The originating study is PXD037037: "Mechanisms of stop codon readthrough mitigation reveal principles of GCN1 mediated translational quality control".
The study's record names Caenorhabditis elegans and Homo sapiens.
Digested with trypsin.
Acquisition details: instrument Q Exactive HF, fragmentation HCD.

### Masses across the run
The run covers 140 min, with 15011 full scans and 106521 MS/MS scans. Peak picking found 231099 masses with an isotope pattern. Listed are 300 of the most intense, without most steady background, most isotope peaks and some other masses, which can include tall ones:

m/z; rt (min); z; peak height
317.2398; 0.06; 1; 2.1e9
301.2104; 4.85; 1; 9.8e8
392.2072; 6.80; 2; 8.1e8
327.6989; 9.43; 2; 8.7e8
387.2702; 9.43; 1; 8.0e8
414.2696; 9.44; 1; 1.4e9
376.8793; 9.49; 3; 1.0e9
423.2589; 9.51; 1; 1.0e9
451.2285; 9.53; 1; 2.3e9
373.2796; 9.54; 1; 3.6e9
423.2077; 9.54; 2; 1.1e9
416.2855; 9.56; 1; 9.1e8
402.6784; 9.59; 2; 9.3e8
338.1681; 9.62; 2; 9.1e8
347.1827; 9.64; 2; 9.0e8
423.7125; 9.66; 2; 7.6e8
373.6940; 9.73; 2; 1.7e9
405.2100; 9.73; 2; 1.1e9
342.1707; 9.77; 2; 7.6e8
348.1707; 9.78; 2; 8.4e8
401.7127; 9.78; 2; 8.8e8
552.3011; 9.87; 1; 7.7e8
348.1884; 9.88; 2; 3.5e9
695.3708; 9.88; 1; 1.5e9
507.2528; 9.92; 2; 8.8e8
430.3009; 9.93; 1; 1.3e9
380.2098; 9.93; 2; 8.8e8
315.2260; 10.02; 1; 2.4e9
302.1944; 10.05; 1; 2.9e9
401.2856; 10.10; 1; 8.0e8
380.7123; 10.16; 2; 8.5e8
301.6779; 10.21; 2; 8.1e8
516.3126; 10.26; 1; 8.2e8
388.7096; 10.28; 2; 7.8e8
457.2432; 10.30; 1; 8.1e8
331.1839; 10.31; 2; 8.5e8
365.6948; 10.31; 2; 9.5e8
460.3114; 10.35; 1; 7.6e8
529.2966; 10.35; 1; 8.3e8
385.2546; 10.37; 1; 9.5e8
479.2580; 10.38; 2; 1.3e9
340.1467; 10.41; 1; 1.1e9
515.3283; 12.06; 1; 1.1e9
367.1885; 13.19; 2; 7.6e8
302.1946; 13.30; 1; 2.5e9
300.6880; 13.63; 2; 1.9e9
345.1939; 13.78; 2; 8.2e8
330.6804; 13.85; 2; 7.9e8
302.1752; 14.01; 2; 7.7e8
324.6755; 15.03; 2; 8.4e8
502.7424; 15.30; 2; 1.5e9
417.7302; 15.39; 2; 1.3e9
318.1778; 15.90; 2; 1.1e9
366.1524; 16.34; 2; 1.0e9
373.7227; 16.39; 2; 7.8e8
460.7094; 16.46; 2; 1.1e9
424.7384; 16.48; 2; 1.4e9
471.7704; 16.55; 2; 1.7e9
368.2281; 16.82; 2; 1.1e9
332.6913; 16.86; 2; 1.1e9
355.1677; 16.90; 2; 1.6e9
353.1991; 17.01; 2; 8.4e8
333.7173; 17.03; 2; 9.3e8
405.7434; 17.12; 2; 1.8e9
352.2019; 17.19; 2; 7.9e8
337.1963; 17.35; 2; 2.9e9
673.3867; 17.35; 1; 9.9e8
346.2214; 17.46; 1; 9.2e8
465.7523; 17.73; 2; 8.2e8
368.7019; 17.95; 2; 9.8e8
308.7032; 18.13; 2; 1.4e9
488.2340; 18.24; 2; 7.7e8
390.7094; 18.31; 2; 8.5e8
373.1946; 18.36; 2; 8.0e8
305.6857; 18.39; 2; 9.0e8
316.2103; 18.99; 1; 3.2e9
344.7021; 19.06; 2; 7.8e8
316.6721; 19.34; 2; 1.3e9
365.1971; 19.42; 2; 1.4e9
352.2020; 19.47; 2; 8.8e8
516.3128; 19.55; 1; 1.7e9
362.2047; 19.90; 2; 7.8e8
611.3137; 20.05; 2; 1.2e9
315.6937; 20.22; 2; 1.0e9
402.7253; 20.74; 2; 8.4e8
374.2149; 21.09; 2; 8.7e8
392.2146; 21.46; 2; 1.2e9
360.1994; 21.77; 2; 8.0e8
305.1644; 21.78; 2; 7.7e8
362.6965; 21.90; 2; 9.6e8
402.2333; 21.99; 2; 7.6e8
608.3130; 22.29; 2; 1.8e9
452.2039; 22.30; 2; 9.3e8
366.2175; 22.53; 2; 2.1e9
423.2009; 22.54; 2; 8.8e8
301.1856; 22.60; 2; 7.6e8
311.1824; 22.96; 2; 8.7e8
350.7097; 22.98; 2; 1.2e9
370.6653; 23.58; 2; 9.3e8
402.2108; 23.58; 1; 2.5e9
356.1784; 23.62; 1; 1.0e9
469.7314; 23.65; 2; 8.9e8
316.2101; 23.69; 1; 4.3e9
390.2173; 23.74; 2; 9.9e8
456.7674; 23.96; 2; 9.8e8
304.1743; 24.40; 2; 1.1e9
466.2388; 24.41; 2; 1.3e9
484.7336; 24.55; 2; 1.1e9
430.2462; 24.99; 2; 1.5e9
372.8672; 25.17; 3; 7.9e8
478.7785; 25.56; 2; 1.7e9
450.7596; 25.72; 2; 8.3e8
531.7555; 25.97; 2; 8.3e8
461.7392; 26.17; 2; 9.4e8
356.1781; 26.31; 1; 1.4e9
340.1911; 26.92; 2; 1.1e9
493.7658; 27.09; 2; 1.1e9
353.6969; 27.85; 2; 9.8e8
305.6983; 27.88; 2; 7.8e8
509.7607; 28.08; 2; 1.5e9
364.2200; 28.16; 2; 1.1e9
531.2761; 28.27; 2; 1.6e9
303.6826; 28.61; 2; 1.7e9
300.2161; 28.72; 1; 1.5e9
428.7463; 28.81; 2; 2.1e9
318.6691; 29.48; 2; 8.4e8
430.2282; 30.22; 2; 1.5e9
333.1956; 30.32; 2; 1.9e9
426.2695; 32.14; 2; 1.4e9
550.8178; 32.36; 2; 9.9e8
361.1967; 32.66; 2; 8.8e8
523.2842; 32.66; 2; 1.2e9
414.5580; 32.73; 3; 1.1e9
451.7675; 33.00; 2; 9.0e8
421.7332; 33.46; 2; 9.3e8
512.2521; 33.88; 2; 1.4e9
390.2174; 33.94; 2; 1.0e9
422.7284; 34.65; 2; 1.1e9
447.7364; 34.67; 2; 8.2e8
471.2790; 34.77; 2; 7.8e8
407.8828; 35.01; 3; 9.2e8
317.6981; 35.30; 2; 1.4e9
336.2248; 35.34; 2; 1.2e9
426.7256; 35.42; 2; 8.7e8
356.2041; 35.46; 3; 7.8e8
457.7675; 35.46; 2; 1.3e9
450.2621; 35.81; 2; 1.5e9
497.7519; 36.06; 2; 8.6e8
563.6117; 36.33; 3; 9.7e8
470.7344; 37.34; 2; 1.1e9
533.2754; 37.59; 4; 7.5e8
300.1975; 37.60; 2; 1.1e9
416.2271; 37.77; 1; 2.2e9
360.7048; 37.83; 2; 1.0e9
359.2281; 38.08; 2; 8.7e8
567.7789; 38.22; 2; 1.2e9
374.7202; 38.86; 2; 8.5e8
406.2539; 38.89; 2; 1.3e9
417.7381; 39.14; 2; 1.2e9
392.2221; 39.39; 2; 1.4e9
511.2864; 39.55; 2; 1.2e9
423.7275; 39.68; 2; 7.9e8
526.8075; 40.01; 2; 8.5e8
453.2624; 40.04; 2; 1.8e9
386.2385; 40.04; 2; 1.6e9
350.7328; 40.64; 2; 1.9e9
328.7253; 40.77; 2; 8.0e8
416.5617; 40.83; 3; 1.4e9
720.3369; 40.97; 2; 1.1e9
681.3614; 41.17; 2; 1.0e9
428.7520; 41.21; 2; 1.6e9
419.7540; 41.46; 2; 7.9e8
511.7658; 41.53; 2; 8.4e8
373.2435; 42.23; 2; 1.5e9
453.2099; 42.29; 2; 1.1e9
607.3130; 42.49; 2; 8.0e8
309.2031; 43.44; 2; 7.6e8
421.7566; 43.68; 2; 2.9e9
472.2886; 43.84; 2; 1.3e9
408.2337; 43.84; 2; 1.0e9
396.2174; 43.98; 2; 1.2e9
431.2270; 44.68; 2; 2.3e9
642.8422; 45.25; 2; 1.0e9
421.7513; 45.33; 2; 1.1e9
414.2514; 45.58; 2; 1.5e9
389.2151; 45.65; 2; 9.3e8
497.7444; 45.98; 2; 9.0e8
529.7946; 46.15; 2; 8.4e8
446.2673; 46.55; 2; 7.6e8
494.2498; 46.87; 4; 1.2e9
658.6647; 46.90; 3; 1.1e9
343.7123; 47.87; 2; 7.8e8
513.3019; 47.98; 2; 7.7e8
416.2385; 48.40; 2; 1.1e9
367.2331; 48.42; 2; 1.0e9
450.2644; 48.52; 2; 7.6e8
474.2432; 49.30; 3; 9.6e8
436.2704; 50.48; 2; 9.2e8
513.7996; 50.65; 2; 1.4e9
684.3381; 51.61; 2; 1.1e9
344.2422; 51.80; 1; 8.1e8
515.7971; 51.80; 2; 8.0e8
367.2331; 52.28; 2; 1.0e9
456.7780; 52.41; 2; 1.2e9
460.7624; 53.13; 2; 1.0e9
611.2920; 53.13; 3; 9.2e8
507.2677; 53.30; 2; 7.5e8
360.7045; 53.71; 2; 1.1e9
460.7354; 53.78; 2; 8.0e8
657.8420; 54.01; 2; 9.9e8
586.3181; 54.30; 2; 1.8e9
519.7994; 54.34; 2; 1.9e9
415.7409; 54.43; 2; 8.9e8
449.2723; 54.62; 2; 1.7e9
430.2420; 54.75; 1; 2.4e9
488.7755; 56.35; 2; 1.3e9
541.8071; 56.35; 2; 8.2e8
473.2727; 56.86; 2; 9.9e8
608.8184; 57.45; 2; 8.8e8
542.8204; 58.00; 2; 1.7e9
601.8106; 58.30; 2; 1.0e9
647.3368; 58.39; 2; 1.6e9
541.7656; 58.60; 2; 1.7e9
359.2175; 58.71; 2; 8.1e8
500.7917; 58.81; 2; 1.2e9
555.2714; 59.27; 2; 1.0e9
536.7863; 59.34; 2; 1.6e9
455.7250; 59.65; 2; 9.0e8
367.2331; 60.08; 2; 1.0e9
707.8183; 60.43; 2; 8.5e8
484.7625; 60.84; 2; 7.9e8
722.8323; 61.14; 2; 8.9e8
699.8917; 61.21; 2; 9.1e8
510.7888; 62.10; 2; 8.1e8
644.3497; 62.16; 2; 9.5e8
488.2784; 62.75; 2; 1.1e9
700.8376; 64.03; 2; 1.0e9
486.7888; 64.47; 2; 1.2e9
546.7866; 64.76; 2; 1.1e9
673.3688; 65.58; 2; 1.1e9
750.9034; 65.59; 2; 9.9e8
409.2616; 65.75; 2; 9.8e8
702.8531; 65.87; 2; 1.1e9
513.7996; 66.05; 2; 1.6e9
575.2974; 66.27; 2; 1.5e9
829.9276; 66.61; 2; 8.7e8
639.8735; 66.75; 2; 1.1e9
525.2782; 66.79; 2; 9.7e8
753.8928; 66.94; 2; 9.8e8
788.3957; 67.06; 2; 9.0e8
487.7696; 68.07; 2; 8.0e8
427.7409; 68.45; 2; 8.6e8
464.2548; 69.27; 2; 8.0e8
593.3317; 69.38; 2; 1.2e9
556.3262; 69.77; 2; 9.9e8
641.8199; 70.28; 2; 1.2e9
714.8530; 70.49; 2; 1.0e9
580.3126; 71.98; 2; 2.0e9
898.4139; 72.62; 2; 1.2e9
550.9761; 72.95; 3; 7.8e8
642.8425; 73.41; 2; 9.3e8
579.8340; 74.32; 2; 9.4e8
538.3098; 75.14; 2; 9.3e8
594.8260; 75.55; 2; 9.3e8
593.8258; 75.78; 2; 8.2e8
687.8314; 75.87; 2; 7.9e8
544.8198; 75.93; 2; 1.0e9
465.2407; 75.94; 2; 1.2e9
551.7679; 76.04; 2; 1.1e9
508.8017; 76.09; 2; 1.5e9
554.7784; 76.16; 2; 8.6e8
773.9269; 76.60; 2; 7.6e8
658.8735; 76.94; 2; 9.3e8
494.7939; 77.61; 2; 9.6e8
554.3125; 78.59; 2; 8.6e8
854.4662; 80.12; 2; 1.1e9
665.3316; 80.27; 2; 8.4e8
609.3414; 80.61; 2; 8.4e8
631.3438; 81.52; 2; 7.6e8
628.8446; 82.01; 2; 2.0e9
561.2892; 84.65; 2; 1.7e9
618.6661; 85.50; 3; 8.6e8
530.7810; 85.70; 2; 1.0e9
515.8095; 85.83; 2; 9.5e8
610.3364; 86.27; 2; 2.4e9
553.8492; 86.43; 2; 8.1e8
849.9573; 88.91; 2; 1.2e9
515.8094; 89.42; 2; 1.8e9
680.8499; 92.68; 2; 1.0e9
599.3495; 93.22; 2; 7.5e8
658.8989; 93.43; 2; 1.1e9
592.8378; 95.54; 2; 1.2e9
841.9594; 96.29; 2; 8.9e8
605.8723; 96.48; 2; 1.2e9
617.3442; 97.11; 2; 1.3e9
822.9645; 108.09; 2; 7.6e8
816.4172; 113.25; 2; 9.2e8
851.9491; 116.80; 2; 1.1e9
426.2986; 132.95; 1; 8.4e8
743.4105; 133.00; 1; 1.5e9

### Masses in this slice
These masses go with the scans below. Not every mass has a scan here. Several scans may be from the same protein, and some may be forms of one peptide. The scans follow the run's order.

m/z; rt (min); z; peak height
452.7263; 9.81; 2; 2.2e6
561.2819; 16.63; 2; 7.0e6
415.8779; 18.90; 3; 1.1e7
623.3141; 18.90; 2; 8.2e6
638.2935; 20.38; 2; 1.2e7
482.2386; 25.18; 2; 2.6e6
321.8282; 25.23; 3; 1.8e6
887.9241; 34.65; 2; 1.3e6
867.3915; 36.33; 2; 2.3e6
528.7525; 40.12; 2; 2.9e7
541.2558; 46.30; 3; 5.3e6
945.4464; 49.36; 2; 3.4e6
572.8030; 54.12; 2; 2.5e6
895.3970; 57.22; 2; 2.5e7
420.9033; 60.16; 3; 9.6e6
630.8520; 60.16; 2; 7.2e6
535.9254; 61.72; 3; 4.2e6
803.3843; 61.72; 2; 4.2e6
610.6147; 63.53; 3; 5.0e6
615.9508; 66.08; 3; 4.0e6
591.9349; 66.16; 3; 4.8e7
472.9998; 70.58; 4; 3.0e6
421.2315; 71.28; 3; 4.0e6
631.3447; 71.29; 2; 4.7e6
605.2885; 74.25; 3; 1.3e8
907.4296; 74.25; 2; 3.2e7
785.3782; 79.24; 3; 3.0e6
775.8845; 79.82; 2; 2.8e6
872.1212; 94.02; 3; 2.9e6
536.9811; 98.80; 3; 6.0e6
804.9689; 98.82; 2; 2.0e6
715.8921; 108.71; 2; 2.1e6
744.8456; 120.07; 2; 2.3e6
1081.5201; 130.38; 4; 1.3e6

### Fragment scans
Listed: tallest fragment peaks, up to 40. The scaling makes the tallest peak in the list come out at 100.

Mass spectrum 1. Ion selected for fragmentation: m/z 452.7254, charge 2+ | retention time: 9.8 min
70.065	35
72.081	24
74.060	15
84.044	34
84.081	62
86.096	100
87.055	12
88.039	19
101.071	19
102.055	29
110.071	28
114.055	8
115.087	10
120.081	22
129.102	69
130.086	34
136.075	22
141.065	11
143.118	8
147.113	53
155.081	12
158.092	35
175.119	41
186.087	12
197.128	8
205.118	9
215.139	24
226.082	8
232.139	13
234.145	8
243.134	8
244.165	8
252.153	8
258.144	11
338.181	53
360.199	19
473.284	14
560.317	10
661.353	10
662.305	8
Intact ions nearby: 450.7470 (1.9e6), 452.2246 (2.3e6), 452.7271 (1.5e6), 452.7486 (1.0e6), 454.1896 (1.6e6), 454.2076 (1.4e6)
Annotation: 74.06: imm. T, 84.04: imm. E-H2O, 86.10: imm. L/I, 87.06: imm. N, 101.07: imm. Q, 102.06: a_1, 158.09: y_1-NH3, 175.12: y_1, 226.08: b_2-H2O, 232.14: y_2, 360.20: y_3, 473.28: y_4, 560.32: y_5, 661.35: y_6
Candidates:
- ENTSIQGR [0.99]
Protein: S phase cyclin A-associated protein in the endoplasmic reticulum (SCAPER, Q9BY12, Homo sapiens)

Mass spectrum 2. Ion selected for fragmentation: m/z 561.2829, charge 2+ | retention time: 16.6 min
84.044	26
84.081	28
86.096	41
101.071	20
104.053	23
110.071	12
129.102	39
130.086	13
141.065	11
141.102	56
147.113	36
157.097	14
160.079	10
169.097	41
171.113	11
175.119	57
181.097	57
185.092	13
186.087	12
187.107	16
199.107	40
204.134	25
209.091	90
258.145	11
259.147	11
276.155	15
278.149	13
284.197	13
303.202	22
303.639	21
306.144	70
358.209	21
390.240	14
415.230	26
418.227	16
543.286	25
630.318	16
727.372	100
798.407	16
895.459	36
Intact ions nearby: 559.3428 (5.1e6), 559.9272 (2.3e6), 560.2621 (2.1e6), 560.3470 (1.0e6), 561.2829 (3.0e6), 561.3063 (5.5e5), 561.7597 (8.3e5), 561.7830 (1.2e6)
Annotation: 84.04: imm. E-H2O, 84.08: imm. K-NH3, 101.07: imm. Q, 129.10: y_1-H2O, 130.09: y_1-NH3, 141.10: int(PA-CO), 147.11: y_1, 157.10: int(PS-CO), 169.10: int(PA), 185.09: int(PS), 186.09: int(QG), 187.11: y_2-NH3, 199.11: a_2, 204.13: y_2, 209.09: b_2-H2O, 306.14: b_3-H2O, 358.21: y_4, 415.23: y_5, 543.29: y_6, 630.32: y_7, 727.37: y_8, 798.41: y_9, 895.46: y_10
Candidates:
- EPPAPSQGPGGK [0.99]
Protein: mRNA export factor GLE1 (GLE1, Q53GS7, Homo sapiens)

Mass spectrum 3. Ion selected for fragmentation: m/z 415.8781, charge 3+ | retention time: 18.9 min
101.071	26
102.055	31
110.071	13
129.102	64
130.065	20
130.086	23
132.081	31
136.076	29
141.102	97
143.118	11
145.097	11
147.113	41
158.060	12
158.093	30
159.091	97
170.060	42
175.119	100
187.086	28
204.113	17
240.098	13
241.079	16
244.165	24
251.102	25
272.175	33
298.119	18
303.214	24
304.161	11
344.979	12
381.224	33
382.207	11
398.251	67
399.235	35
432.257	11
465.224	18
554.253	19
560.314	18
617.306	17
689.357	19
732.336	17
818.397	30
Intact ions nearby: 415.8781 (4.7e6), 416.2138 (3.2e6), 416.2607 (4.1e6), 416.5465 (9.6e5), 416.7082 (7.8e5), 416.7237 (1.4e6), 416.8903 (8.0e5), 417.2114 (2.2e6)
Annotation: 101.07: imm. Q, 102.06: imm. E, 129.10: y_1-H2O, 130.09: y_1-NH3, 147.11: y_1, 159.09: imm. W, 272.18: a_2, 303.21: y_2, 432.26: y_3, 465.22: y_7-NH3++, 560.31: y_4, 689.36: y_5, 818.40: y_6
Candidates:
- LWQEEQERK [0.98]
Protein: mRNA export factor GLE1 (GLE1, Q53GS7, Homo sapiens)

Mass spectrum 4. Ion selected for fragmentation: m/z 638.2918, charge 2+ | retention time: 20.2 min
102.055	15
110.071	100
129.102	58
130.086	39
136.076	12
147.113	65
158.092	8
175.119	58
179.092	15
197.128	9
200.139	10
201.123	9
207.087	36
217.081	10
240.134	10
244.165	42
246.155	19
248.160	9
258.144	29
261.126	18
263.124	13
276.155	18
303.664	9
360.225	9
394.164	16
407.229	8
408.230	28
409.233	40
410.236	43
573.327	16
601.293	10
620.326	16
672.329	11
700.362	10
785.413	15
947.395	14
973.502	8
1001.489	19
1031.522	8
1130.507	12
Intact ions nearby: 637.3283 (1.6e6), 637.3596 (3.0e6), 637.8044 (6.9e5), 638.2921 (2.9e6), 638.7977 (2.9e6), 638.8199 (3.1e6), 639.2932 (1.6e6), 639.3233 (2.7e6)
Annotation: 158.09: y_1-NH3, 175.12: y_1, 408.23: b_5-H2O, 947.40: y_8, 1130.51: y_10-NH3
Candidates:
- AGLSPANC(cam)QSDR [0.50]
- other [0.50]
Protein: Ribosome biogenesis protein BMS1 homolog (BMS1, Q14692, Homo sapiens), if the peptide is right
Apparently also in the isolation window: IDRTDAISEEK (2+), giving 147.11: y_1, 276.16: y_2, 601.29: b_5, 672.33: b_6, 785.41: b_7, 1001.49: b_9

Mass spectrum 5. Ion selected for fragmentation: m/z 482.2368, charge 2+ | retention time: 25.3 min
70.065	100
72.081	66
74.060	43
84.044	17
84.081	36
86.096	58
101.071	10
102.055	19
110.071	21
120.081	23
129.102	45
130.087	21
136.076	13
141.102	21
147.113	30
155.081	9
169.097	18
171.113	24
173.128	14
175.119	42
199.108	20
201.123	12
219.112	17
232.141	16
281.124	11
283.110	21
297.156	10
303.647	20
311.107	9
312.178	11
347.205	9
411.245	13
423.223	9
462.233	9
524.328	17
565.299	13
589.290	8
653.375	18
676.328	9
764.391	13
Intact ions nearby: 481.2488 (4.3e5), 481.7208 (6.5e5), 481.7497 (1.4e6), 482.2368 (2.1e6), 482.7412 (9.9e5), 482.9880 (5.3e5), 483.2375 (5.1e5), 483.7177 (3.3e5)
Annotation: 72.08: imm. V, 84.04: imm. E-H2O, 86.10: imm. L/I, 102.06: imm. E, 110.07: imm. H, 136.08: imm. Y, 175.12: y_1, 283.11: a_2, 311.11: b_2, 312.18: y_2, 411.25: y_3, 524.33: y_4, 653.38: y_5
Candidates:
- M(ox)YELVHR [0.99]
Protein: mRNA export factor GLE1 (GLE1, Q53GS7, Homo sapiens)

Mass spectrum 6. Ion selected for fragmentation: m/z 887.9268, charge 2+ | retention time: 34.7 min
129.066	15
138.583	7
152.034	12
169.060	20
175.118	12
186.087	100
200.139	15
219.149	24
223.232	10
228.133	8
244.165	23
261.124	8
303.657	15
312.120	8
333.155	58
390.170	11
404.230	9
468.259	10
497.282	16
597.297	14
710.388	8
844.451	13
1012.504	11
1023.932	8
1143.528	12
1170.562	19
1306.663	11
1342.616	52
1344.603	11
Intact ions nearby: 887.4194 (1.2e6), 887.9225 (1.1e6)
Annotation: 169.06: b_2-NH3, 186.09: b_2, 244.17: y_2, 333.16: b_3, 468.26: y_4, 597.30: y_5, 710.39: y_6, 1012.50: y_9, 1170.56: y_11, 1342.62: y_13
Candidates:
- GQFVGDGTSNTIESHPK selected as M+1 [0.99]
Protein: S phase cyclin A-associated protein in the endoplasmic reticulum (SCAPER, Q9BY12, Homo sapiens)

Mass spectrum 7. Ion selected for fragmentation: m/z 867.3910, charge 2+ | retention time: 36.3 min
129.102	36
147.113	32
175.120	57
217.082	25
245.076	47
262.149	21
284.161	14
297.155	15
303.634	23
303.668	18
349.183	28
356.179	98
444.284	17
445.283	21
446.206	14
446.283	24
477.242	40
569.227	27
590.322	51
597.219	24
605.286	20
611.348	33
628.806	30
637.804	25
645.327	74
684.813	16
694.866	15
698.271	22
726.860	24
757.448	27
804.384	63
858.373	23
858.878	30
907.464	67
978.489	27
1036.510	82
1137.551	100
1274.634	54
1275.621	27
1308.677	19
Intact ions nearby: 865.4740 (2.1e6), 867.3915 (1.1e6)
Annotation: 175.12: y_1, 217.08: a_2, 245.08: b_2, 262.15: y_2, 349.18: y_3, 477.24: y_4, 569.23: a_5, 590.32: y_5, 597.22: b_5, 628.81: y_11-H2O++, 637.80: y_11++, 698.27: b_6, 858.37: p-H2O++, 858.88: p-NH3++, 907.46: y_8, 1036.51: y_9, 1137.55: y_10, 1274.63: y_11
Candidates:
- DESQHTESMVLQSSR [0.99]
Protein: mRNA export factor GLE1 (GLE1, Q53GS7, Homo sapiens)

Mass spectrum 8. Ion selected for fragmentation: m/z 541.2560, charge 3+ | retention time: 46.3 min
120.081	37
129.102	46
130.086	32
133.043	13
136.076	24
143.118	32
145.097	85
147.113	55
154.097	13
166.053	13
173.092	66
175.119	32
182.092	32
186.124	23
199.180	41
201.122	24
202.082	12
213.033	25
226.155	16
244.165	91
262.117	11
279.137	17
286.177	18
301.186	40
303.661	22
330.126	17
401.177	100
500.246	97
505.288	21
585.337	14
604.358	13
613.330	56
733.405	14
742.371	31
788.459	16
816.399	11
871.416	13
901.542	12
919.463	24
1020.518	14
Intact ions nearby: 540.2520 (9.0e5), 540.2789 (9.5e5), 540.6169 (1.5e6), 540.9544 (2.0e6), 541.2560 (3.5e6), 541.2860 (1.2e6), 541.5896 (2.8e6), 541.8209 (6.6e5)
Annotation: 129.10: y_1-H2O, 130.09: y_1-NH3, 133.04: imm. C(cam), 147.11: y_1, 226.16: y_2-H2O, 244.17: y_2, 401.18: b_3, 500.25: b_4, 585.34: a_5, 613.33: b_5, 742.37: b_6, 871.42: b_7
Candidates:
- REDVLEEC(cam)M(ox)SLPK [0.99]
Protein: mRNA export factor GLE1 (GLE1, Q53GS7, Homo sapiens)
Apparently also in the isolation window: TALINSTGEEVAMRK (3+), giving 173.09: b_2, 286.18: b_3, 505.29: y_4, 604.36: y_5, 733.41: y_6, 919.46: y_8, 1020.52: y_9

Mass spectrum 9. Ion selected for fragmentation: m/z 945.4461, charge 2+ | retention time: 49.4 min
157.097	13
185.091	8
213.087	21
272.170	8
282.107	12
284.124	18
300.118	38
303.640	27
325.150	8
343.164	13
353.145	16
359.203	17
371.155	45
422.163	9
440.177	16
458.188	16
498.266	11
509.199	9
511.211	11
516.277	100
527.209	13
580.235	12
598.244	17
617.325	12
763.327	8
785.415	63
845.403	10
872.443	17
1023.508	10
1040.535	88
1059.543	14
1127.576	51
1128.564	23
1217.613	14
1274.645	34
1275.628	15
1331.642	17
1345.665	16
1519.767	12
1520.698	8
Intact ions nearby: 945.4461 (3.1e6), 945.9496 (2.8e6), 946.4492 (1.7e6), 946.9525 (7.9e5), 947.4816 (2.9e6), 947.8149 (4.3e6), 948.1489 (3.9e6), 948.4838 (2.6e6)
Annotation: 157.10: a_2, 185.09: b_2, 213.09: int(PD), 282.11: b_3-H2O, 284.12: int(PDA), 300.12: b_3, 343.16: a_4, 353.15: b_4-H2O, 371.16: b_4, 440.18: b_5-H2O, 458.19: b_5, 498.27: y_5-H2O, 516.28: y_5, 527.21: b_6-H2O, 598.24: b_7-H2O, 617.33: y_6, 763.33: b_8, 785.42: y_8, 872.44: y_9, 1023.51: y_11-NH3, 1040.54: y_11, 1127.58: y_12, 1274.65: y_13, 1345.67: y_14
Candidates:
- SPDASSAFSPASPATPNGTK [0.99]
Protein: mRNA export factor GLE1 (GLE1, Q53GS7, Homo sapiens)

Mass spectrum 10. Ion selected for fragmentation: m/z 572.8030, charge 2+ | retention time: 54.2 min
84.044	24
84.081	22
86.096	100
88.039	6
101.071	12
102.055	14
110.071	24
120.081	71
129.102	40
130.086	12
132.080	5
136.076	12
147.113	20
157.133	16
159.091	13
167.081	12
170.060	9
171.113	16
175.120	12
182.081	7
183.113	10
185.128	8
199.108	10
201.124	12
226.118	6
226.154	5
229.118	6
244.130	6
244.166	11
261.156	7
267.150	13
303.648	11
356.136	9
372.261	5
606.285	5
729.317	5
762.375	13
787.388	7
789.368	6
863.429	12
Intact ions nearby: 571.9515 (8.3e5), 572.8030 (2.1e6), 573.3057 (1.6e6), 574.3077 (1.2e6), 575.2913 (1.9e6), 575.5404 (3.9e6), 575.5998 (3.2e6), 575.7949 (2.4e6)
Annotation: 84.08: imm. K-NH3, 86.10: imm. L/I, 88.04: imm. D, 129.10: y_1-H2O, 130.09: y_1-NH3, 147.11: y_1, 157.13: a_2, 159.09: imm. W, 185.13: b_2, 244.13: y_2-H2O, 303.65: y_5++, 606.29: y_5, 762.38: y_7, 863.43: y_8
Candidates:
- LAPTGVSWADK [0.99]
Protein: S phase cyclin A-associated protein in the endoplasmic reticulum (SCAPER, Q9BY12, Homo sapiens)

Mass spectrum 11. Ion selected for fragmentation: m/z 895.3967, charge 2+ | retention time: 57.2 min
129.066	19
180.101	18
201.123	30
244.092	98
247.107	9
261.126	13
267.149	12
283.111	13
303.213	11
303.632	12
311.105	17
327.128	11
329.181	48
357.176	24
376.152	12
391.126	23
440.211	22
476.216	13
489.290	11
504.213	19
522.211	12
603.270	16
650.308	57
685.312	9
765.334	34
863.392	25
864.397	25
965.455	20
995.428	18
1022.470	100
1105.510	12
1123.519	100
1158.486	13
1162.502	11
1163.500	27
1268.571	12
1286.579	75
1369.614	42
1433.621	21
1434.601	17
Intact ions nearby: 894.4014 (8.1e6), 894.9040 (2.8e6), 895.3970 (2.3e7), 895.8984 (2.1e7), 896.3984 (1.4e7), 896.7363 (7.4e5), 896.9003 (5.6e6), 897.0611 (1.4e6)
Annotation: 129.07: b_2, 201.12: int(TV), 244.09: b_3, 261.13: int(IM(ox)), 283.11: int(M(ox)Y-CO), 311.11: int(M(ox)Y), 329.18: a_4, 357.18: b_4, 376.15: int(DIM(ox)), 440.21: b_5-CH4SO, 476.22: a_5, 504.21: b_5, 650.31: y_4, 765.33: y_5, 863.39: p-CH4SO++, 864.40: y_6, 965.46: y_7, 1022.47: y_8, 1105.51: y_9-H2O, 1123.52: y_9, 1268.57: y_10-H2O, 1286.58: y_10, 1369.61: y_11-CH4SO, 1433.62: y_11
Candidates:
- GADIM(ox)YTGTVDC(cam)WR(cit)K [0.70]
- other [0.30]
Protein: ADP/ATP translocase 3 (SLC25A6, P12236, Homo sapiens) (or a close relative), if the peptide is right

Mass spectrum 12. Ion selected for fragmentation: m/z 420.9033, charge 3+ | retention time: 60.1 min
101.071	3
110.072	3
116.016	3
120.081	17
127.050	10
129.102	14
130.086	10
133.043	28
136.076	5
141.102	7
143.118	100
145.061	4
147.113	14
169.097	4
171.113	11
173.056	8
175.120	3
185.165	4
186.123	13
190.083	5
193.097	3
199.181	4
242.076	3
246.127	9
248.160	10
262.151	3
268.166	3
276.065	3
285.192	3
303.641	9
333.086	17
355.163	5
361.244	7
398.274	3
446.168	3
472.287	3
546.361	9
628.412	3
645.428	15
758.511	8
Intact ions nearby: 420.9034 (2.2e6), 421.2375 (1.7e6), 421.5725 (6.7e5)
Annotation: 129.10: y_1-H2O, 130.09: y_1-NH3, 133.04: imm. C(cam), 143.12: a_2, 145.06: int(GD-CO), 147.11: y_1, 171.11: b_2, 173.06: int(GD), 248.16: y_2, 276.07: int(DC(cam)), 285.19: int(VK(cam)), 333.09: int(GDC(cam)), 361.24: y_3, 398.27: int(LVK(cam)), 446.17: int(LGDC(cam)), 546.36: y_4, 645.43: y_5, 758.51: y_6
Candidates:
- GLGDC(cam)LVK(cam)ITK [0.90]
Protein: ADP/ATP translocase 3 (SLC25A6, P12236, Homo sapiens)

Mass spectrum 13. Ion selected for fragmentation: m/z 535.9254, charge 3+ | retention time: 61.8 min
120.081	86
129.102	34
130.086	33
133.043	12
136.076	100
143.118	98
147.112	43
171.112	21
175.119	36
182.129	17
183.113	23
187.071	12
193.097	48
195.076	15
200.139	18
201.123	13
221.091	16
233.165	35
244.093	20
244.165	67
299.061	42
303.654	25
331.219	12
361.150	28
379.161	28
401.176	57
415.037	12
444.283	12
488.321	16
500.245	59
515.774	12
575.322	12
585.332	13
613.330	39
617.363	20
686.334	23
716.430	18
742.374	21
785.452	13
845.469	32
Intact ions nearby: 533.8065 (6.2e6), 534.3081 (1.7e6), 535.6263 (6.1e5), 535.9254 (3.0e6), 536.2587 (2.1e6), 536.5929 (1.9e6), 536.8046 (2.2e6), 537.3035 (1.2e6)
Against scan 8, the neutral mass is about 15.99 Da lighter. Shared peaks include scan 8's b_3, b_4, b_5, b_6, y_1 and y_2.
Annotation: 129.10: y_1-H2O, 130.09: y_1-NH3, 133.04: imm. C(cam), 147.11: y_1, 244.17: y_2, 401.18: b_3, 444.28: y_4, 500.25: b_4, 575.32: y_5, 585.33: a_5, 613.33: b_5, 742.37: b_6
Candidates:
- REDVLEEC(cam)MSLPK [0.99]
Protein: mRNA export factor GLE1 (GLE1, Q53GS7, Homo sapiens)
Apparently also in the isolation window: QVEVELLSR (2+), giving 175.12: y_1, 488.32: y_4, 617.36: y_5, 716.43: y_6, 845.47: y_7

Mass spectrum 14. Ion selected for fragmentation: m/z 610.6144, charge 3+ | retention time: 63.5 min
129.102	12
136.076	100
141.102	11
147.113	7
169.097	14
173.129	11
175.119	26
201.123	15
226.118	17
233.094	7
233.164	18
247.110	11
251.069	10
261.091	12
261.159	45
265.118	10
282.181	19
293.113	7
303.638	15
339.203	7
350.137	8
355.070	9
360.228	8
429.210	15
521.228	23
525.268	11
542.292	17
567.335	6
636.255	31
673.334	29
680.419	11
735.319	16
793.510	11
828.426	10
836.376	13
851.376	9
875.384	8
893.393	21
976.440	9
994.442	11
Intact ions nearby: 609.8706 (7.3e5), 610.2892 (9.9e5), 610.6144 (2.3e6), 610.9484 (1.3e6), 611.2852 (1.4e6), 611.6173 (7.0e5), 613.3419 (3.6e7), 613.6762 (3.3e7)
Annotation: 136.08: imm. Y, 173.13: int(TV-CO), 175.12: y_1, 201.12: int(TV), 226.12: b_2-NH3, 265.12: int(YT), 429.21: b_4, 521.23: y_3, 525.27: b_5-NH3, 542.29: b_5, 636.26: y_4, 673.33: b_6, 735.32: y_5, 836.38: y_6, 875.38: y_7-H2O, 893.39: y_7, 994.44: y_8
Candidates:
- (cam)-KGADIMYTGTVDC(cam)WR [0.45]
- K(cam)GADIMYTGTVDC(cam)WR [0.30]
- other [0.25]
These differ only in where the modification sits.
Protein: ADP/ATP translocase 3 (SLC25A6, P12236, Homo sapiens) (or a close relative), if the peptide is right

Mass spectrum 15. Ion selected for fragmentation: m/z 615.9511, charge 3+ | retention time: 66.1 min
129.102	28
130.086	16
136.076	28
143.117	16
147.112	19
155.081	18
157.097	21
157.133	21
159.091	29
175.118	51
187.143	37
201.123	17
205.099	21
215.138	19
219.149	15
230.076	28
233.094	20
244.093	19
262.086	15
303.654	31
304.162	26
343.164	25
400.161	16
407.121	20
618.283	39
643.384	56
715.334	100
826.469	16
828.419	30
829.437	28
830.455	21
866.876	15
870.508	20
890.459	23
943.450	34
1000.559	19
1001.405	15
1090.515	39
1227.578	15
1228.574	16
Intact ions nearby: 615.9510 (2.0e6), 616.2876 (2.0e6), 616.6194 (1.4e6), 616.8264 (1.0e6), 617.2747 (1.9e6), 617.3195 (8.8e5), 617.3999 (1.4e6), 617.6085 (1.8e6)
Annotation: 175.12: y_1, 304.16: y_2, 400.16: int(M(diox)VH), 407.12: int(NEM(diox)), 618.28: y_5, 715.33: y_6, 828.42: y_7, 866.88: y_14++, 943.45: y_8, 1001.41: b_8-NH3, 1090.52: y_9, 1227.58: y_10, 1228.57: b_10
Candidates:
- INEM(diox)VHFDLPGQEER [0.85]
- other [0.15]
Protein: ATPase family AAA domain-containing protein 3A (ATAD3A, Q9NVI7, Homo sapiens)

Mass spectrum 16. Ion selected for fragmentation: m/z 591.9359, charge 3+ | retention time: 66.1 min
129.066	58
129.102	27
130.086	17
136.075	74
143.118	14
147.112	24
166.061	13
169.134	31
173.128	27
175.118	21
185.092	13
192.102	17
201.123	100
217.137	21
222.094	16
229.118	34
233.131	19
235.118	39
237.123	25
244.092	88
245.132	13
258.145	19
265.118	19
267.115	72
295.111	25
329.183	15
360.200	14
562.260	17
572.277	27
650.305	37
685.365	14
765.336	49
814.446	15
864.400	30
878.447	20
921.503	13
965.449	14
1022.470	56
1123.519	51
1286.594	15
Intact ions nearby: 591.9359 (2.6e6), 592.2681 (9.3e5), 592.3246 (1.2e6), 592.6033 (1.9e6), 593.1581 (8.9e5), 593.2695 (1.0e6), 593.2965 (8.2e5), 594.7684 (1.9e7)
Annotation: 129.07: b_2, 129.10: y_1-H2O, 130.09: y_1-NH3, 136.08: imm. Y, 147.11: y_1, 173.13: int(TV-CO), 201.12: int(TV), 217.14: int(IM-CO), 229.12: int(DI), 237.12: int(YT-CO), 244.09: b_3, 245.13: int(IM), 258.15: int(GTV), 265.12: int(YT), 267.12: int(MY-CO), 295.11: int(MY), 562.26: y_9++, 650.31: y_4, 765.34: y_5, 864.40: y_6, 965.45: y_7, 1022.47: y_8, 1123.52: y_9
Candidates:
- GADIMYTGTVDC(cam)WR(cit)K [0.80]
- other [0.20]
Protein: ADP/ATP translocase 3 (SLC25A6, P12236, Homo sapiens) (or a close relative), if the peptide is right

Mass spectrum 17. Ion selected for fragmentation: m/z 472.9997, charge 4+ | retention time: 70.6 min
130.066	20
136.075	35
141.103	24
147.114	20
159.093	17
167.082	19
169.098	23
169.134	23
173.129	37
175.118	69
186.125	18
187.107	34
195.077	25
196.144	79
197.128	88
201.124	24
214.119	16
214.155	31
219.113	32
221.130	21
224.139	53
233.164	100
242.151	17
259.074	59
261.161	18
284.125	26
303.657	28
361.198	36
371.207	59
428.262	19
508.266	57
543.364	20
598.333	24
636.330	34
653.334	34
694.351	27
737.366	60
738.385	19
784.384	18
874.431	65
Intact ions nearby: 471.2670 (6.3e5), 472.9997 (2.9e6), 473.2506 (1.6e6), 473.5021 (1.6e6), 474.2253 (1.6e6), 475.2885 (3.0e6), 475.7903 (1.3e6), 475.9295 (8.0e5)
Annotation: 159.09: imm. W, 175.12: y_1, 214.12: int(GGV), 214.16: a_2, 224.14: b_2-H2O, 242.15: b_2, 361.20: y_2, 371.21: b_3-H2O, 508.27: y_3, 598.33: b_6-H2O, 636.33: y_4, 694.35: y_11++, 737.37: y_5, 874.43: y_6
Candidates:
- QIFLGGVDK(cam)HTQFWR [0.70]
- other [0.30]
Protein: ADP/ATP translocase 3 (SLC25A6, P12236, Homo sapiens), if the peptide is right

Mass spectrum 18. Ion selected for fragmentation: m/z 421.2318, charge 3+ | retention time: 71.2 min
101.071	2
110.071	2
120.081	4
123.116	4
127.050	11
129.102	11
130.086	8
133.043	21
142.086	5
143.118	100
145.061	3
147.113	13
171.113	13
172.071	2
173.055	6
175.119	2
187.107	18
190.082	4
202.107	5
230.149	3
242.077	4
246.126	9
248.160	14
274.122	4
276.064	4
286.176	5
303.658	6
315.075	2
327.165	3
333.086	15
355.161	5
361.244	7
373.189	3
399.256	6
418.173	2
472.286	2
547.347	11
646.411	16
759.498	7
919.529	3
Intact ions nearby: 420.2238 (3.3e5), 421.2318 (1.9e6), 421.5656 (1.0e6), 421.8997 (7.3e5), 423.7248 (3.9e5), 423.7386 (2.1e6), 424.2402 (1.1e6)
Relative to scan 12, the neutral mass is about 0.99 Da heavier. Shared peaks include that scan's b_2, y_1, y_2 and y_3. Moved by the same mass: that scan's y_4 to 547.35, y_5 to 646.41, y_6 to 759.50.
Annotation: 129.10: y_1-H2O, 130.09: y_1-NH3, 133.04: imm. C(cam), 143.12: a_2, 145.06: int(GD-CO), 147.11: y_1, 171.11: b_2, 173.06: int(GD), 230.15: y_2-H2O, 246.13: int(C(cam)L-CO), 248.16: y_2, 274.12: int(C(cam)L), 276.06: int(DC(cam)), 286.18: int(VK(cm)), 333.09: int(GDC(cam)), 361.24: y_3, 373.19: int(C(cam)LV), 399.26: int(LVK(cm)), 547.35: y_4, 646.41: y_5, 759.50: y_6, 919.53: y_7
Candidates:
- GLGDC(cam)LVK(cm)ITK [0.75]
- other [0.25]
Protein: ADP/ATP translocase 3 (SLC25A6, P12236, Homo sapiens), if the peptide is right

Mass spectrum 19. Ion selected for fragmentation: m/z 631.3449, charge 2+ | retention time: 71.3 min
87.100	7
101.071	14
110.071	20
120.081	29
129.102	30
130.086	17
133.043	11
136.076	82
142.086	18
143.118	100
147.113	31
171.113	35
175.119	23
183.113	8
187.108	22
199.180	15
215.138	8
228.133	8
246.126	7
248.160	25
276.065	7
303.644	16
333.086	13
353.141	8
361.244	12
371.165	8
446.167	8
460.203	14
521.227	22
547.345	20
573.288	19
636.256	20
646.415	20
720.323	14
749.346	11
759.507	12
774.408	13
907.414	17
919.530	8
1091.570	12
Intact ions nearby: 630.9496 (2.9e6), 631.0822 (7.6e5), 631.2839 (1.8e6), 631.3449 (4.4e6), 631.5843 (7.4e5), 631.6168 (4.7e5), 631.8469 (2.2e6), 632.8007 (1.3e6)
Compared with scan 12, the neutral mass is about 0.99 Da heavier. Shared peaks include scan 12's b_2, y_1, y_2 and y_3. Moved by the same mass: that scan's y_4 to 547.35, y_5 to 646.42.
Annotation: 129.10: y_1-H2O, 130.09: y_1-NH3, 133.04: imm. C(cam), 143.12: a_2, 147.11: y_1, 171.11: b_2, 228.13: b_3, 248.16: y_2, 333.09: int(GDC(cam)), 361.24: y_3, 446.17: int(LGDC(cam)), 547.35: y_4, 646.42: y_5, 919.53: y_7, 1091.57: y_9
Candidates:
- GLGDC(cam)LVK(cm)ITK [0.75]
- other [0.25]
Protein: ADP/ATP translocase 3 (SLC25A6, P12236, Homo sapiens), if the peptide is right

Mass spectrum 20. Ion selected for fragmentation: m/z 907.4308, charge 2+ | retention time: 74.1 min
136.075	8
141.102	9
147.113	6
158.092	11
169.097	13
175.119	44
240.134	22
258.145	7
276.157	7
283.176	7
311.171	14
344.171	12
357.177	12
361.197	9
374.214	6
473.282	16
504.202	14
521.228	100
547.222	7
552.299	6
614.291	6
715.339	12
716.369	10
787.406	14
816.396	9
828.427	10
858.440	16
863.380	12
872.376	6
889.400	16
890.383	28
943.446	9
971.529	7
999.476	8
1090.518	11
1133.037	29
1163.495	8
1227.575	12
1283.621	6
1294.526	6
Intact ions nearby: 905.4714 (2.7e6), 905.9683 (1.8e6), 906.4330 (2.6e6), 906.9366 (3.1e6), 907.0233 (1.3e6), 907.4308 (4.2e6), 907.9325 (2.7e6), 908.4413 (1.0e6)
Relative to scan 15, this peptide measures about 31.98 Da lighter. The peaks in common include that scan's y_1, y_6, y_7, y_8, y_9 and y_10.
Annotation: 158.09: y_1-NH3, 175.12: y_1, 357.18: b_3, 614.29: y_10++, 715.34: y_6, 828.43: y_7, 943.45: y_8, 1090.52: y_9, 1227.58: y_10
Candidates:
- INEMVHFDLPGQEER [0.99]
Protein: ATPase family AAA domain-containing protein 3A (ATAD3A, Q9NVI7, Homo sapiens)

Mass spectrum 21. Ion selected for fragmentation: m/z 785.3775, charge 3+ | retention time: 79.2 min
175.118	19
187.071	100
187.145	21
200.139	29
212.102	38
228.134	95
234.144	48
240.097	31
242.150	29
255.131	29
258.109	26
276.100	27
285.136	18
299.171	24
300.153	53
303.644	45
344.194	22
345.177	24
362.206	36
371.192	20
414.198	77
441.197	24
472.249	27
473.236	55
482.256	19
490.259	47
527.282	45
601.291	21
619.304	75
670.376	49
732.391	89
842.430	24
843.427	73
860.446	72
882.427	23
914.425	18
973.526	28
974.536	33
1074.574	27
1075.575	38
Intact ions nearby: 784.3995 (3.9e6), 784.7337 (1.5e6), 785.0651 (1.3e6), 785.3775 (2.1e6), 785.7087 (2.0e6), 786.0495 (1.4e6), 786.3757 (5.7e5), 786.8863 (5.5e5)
Annotation: 187.07: b_2, 200.14: int(LN-CO), 228.13: int(LN), 234.14: y_2, 240.10: int(EQ-H2O), 242.15: int(LQ), 258.11: int(EQ), 276.10: int(QM(ox)), 299.17: int(ALN), 300.15: b_3, 344.19: y_3-H2O, 345.18: y_3-NH3, 362.21: y_3, 371.19: int(QLE), 414.20: b_4, 472.25: y_4-H2O, 473.24: y_4-NH3, 490.26: y_4, 527.28: b_5, 601.29: y_5-H2O, 619.30: y_5, 732.39: y_6, 842.43: y_7-H2O, 843.43: y_7-NH3, 860.45: y_7, 882.43: y_15-CH4SO++, 914.43: y_15++, 973.53: y_8, 974.54: y_8 iso1, 1074.57: y_9
Candidates:
- DALNLAQM(ox)QEQTLQLEQQSK, carrying a sodium ion in place of a proton (+21.982 Da) at an undetermined site [0.90]
Protein: ATPase family AAA domain-containing protein 3A (ATAD3A, Q9NVI7, Homo sapiens) (or a close relative)

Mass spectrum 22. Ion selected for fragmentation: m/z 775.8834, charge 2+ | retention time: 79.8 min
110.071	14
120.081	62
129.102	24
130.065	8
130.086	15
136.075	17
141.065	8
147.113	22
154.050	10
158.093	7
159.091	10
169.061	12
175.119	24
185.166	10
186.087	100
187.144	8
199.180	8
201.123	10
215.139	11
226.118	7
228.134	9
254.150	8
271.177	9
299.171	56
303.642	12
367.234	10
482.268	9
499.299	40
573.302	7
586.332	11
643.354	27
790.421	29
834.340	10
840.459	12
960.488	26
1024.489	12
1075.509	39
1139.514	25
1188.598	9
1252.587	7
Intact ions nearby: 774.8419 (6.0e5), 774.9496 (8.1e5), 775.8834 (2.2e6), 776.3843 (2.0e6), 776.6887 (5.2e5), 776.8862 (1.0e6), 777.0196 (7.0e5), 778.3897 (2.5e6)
Annotation: 120.08: imm. F, 158.09: a_2, 169.06: b_2-NH3, 175.12: y_1, 186.09: b_2, 228.13: int(NL), 271.18: a_3, 299.17: b_3, 482.27: y_5-NH3, 499.30: y_5, 586.33: y_6, 643.35: y_7, 790.42: y_8, 960.49: y_10-CH4SO, 1024.49: y_10, 1139.51: y_11, 1188.60: y_12-CH4SO
Candidates:
- ANLLDSM(ox)FGSPGGLR [0.99]
Protein: POZ-, AT hook-, and zinc finger-containing protein 1 (PATZ1, Q9HBE1, Homo sapiens)

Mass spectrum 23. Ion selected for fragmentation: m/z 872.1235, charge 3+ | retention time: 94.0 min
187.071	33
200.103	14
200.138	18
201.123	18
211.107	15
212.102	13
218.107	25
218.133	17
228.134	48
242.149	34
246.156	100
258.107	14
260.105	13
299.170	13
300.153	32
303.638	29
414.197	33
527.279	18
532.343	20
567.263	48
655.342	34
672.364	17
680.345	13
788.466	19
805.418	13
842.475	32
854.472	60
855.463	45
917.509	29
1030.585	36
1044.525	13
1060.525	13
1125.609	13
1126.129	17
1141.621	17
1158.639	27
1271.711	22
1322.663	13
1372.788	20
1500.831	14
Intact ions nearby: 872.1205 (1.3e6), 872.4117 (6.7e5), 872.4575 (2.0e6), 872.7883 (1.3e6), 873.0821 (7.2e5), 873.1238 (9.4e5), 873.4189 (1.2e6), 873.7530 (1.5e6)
Compared with scan 21, this peptide measures about 260.24 Da heavier. Recurring here: scan 21's b_2, b_3, b_4 and b_5. Moved by the same mass, divided by the ion's charge: scan 21's y_15++ to 1044.53 (y_17++ here).
Annotation: 187.07: b_2, 299.17: int(ALN), 300.15: b_3, 414.20: b_4, 527.28: b_5, 532.34: y_4, 788.47: y_6, 917.51: y_7, 1030.59: y_8, 1044.53: y_17++, 1141.62: y_9-NH3, 1158.64: y_9, 1271.71: y_10, 1372.79: y_11, 1500.83: y_12
Candidates:
- DALNLAQMQEQTLQLEQQSK(cam)LK [0.65]
- DALNLAQMQEQTLQLEQQSKLK(cam) [0.05]
- other [0.30]
These differ only in where the modification sits.
Protein: ATPase family AAA domain-containing protein 3A (ATAD3A, Q9NVI7, Homo sapiens) (or a close relative), if the peptide is right

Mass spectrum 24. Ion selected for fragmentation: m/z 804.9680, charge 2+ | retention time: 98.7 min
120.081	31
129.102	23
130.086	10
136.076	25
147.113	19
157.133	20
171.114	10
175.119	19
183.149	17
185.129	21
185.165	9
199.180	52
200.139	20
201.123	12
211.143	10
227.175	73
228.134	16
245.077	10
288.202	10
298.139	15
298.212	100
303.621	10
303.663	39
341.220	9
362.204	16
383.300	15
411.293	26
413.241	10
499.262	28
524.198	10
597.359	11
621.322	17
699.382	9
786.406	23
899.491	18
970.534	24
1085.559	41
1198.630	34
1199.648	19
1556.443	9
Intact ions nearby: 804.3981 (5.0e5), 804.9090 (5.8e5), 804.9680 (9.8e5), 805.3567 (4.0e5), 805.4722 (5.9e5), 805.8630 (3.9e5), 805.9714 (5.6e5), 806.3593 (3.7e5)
Annotation: 129.10: y_1-H2O, 130.09: y_1-NH3, 147.11: y_1, 157.13: int(LA-CO), 185.13: int(LA), 199.18: a_2, 201.12: int(LS), 227.18: b_2, 298.21: b_3, 362.20: y_3, 383.30: a_4, 411.29: b_4, 413.24: int(ALLD), 499.26: y_4, 699.38: y_6, 786.41: y_7, 899.49: y_8, 970.53: y_9, 1085.56: y_10, 1198.63: y_11
Candidates:
- ILALLDALSTVHSQK [0.99]
Protein: Ribosome biogenesis protein BMS1 homolog (BMS1, Q14692, Homo sapiens)

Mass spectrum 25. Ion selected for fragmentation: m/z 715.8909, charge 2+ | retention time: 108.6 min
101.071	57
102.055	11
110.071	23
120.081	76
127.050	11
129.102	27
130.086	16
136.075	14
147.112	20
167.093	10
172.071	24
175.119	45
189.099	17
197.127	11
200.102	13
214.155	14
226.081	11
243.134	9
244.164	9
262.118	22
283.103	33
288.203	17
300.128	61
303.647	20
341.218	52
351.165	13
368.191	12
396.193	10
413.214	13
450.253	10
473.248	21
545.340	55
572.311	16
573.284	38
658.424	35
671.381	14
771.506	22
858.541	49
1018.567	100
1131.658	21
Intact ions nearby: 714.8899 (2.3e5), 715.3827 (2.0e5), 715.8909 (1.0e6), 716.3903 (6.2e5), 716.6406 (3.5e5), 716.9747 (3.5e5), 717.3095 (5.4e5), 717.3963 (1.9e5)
Annotation: 101.07: imm. Q, 172.07: b_2, 175.12: y_1, 283.10: b_3-NH3, 288.20: y_2, 300.13: b_3, 413.21: b_4, 545.34: y_5, 658.42: y_6, 771.51: y_7, 858.54: y_8, 1018.57: y_9, 1131.66: y_10
Candidates:
- GNQLC(cam)SLISGIIR [0.99]
Protein: mRNA export factor GLE1 (GLE1, Q53GS7, Homo sapiens)

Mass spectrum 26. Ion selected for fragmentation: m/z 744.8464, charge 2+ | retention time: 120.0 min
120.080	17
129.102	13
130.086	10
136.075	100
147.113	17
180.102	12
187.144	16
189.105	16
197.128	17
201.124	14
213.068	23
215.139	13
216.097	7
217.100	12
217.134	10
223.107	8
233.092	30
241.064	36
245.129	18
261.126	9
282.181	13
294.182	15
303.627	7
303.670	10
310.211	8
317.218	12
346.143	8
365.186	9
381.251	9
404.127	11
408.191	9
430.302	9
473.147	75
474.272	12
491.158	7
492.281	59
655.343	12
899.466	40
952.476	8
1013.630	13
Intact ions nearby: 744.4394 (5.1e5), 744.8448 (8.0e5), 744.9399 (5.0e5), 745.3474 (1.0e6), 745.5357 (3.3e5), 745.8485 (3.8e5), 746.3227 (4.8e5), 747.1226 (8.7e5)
Annotation: 120.08: imm. F, 129.10: y_1-H2O, 130.09: y_1-NH3, 136.08: imm. Y, 147.11: y_1, 197.13: int(VP), 213.07: a_2, 217.13: int(PF-CO), 241.06: b_2, 245.13: int(PF), 294.18: y_2, 404.13: b_3, 408.19: int(PFY), 473.15: b_4-H2O, 474.27: y_4-H2O, 491.16: b_4, 492.28: y_4, 655.34: y_5, 899.47: y_7
Candidates:
- C(pyrocam)PYSVPFYPTFK [0.75]
- other [0.25]
Protein: mRNA export factor GLE1 (GLE1, Q53GS7, Homo sapiens), if the peptide is right

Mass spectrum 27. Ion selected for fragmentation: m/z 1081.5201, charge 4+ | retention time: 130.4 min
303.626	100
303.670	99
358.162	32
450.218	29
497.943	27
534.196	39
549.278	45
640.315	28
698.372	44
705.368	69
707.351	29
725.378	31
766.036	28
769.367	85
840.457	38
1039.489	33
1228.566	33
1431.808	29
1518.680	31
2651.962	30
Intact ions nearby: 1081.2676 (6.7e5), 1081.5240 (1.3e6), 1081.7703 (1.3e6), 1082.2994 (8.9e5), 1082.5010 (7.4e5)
Annotation: 450.22: y_3, 549.28: y_4, 698.37: b_6, 705.37: y_6-CH4SO, 769.37: y_6, 1039.49: y_9
Candidates:
- IEIENVPC(cam)EFVQNFDPHYPIILGGLGNSEGNVGYVQM(ox)R selected as M+2 [0.35]
- IEIENVPC(cam)EFVQN(deam)FDPHYPIILGGLGNSEGNVGYVQM(ox)R selected as M+1 [0.10]
- IEIENVPC(cam)EFVQNFDPHYPIILGGLGN(deam)SEGNVGYVQM(ox)R selected as M+1 [0.10]
- other [0.45]
The 1 Da shift has two readings: isotope or deamidation.
Protein: Ribosome biogenesis protein BMS1 homolog (BMS1, Q14692, Homo sapiens), if the peptide is right

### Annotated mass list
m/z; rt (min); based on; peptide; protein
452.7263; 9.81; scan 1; ENTSIQGR; SCAPER
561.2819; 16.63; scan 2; EPPAPSQGPGGK; GLE1
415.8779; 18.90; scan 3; LWQEEQERK; GLE1
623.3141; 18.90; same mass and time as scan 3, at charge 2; LWQEEQERK; GLE1
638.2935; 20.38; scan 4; AGLSPANC(cam)QSDR (uncertain); BMS1, if the peptide is right
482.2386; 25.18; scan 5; M(ox)YELVHR; GLE1
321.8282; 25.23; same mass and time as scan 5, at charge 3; M(ox)YELVHR; GLE1
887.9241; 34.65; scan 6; GQFVGDGTSNTIESHPK selected as M+1; SCAPER
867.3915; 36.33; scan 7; DESQHTESMVLQSSR; GLE1
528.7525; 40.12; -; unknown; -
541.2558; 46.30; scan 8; REDVLEEC(cam)M(ox)SLPK; GLE1
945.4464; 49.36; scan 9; SPDASSAFSPASPATPNGTK; GLE1
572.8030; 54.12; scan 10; LAPTGVSWADK; SCAPER
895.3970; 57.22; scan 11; GADIM(ox)YTGTVDC(cam)WR(cit)K (uncertain); SLC25A6 (or a close relative), if the peptide is right
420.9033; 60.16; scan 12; GLGDC(cam)LVK(cam)ITK; SLC25A6
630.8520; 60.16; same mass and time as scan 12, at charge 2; GLGDC(cam)LVK(cam)ITK; SLC25A6
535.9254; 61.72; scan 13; REDVLEEC(cam)MSLPK; GLE1
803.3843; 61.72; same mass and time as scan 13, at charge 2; REDVLEEC(cam)MSLPK; GLE1
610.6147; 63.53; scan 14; (cam)-KGADIMYTGTVDC(cam)WR (only a guess); SLC25A6 (or a close relative), if the peptide is right
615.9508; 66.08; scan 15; INEM(diox)VHFDLPGQEER; ATAD3A
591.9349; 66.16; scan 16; GADIMYTGTVDC(cam)WR(cit)K (uncertain); SLC25A6 (or a close relative), if the peptide is right
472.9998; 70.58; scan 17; QIFLGGVDK(cam)HTQFWR (uncertain); SLC25A6, if the peptide is right
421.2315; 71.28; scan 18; GLGDC(cam)LVK(cm)ITK (uncertain); SLC25A6, if the peptide is right
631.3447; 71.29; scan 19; GLGDC(cam)LVK(cm)ITK (uncertain); SLC25A6, if the peptide is right
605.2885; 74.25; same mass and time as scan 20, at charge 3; INEMVHFDLPGQEER; ATAD3A
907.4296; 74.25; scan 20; INEMVHFDLPGQEER; ATAD3A
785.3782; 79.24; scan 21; DALNLAQM(ox)QEQTLQLEQQSK and a sodium ion in place of a proton (+21.982 Da), position not fixed by the fragments; ATAD3A (or a close relative)
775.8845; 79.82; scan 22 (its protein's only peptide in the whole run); ANLLDSM(ox)FGSPGGLR; PATZ1 (rests on one peptide)
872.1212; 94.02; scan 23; DALNLAQMQEQTLQLEQQSK(cam)LK (uncertain); ATAD3A (or a close relative), if the peptide is right
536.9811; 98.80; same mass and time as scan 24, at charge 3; ILALLDALSTVHSQK; BMS1
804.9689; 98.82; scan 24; ILALLDALSTVHSQK; BMS1
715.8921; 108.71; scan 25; GNQLC(cam)SLISGIIR; GLE1
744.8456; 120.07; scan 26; C(pyrocam)PYSVPFYPTFK (uncertain); GLE1, if the peptide is right
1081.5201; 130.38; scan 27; IEIENVPC(cam)EFVQNFDPHYPIILGGLGNSEGNVGYVQM(ox)R selected as M+2 (only a guess); BMS1, if the peptide is right

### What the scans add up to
- Scans 1, 6 and 10: 3 peptides of S phase cyclin A-associated protein in the endoplasmic reticulum (SCAPER, Q9BY12, Homo sapiens). These scans cover residues 215-225, 314-330 and 822-829 of its 1400 residues.
- Scans 2, 3, 5, 7, 8, 9, 13 and 25: 7 peptides of mRNA export factor GLE1 (GLE1, Q53GS7, Homo sapiens). These scans cover residues 32-44, 88-107, 110-124, 134-140, 149-157, 283-295 and 362-373 of its 698 residues. Scan 26 may belong here too.
- Scans 15, 20 and 21: 2 peptides of ATPase family AAA domain-containing protein 3A (ATAD3A, Q9NVI7, Homo sapiens). These scans cover residues 73-92 and 467-481 of its 586 residues. 1 of the peptides could also come from a close relative. Scan 23 may belong here too.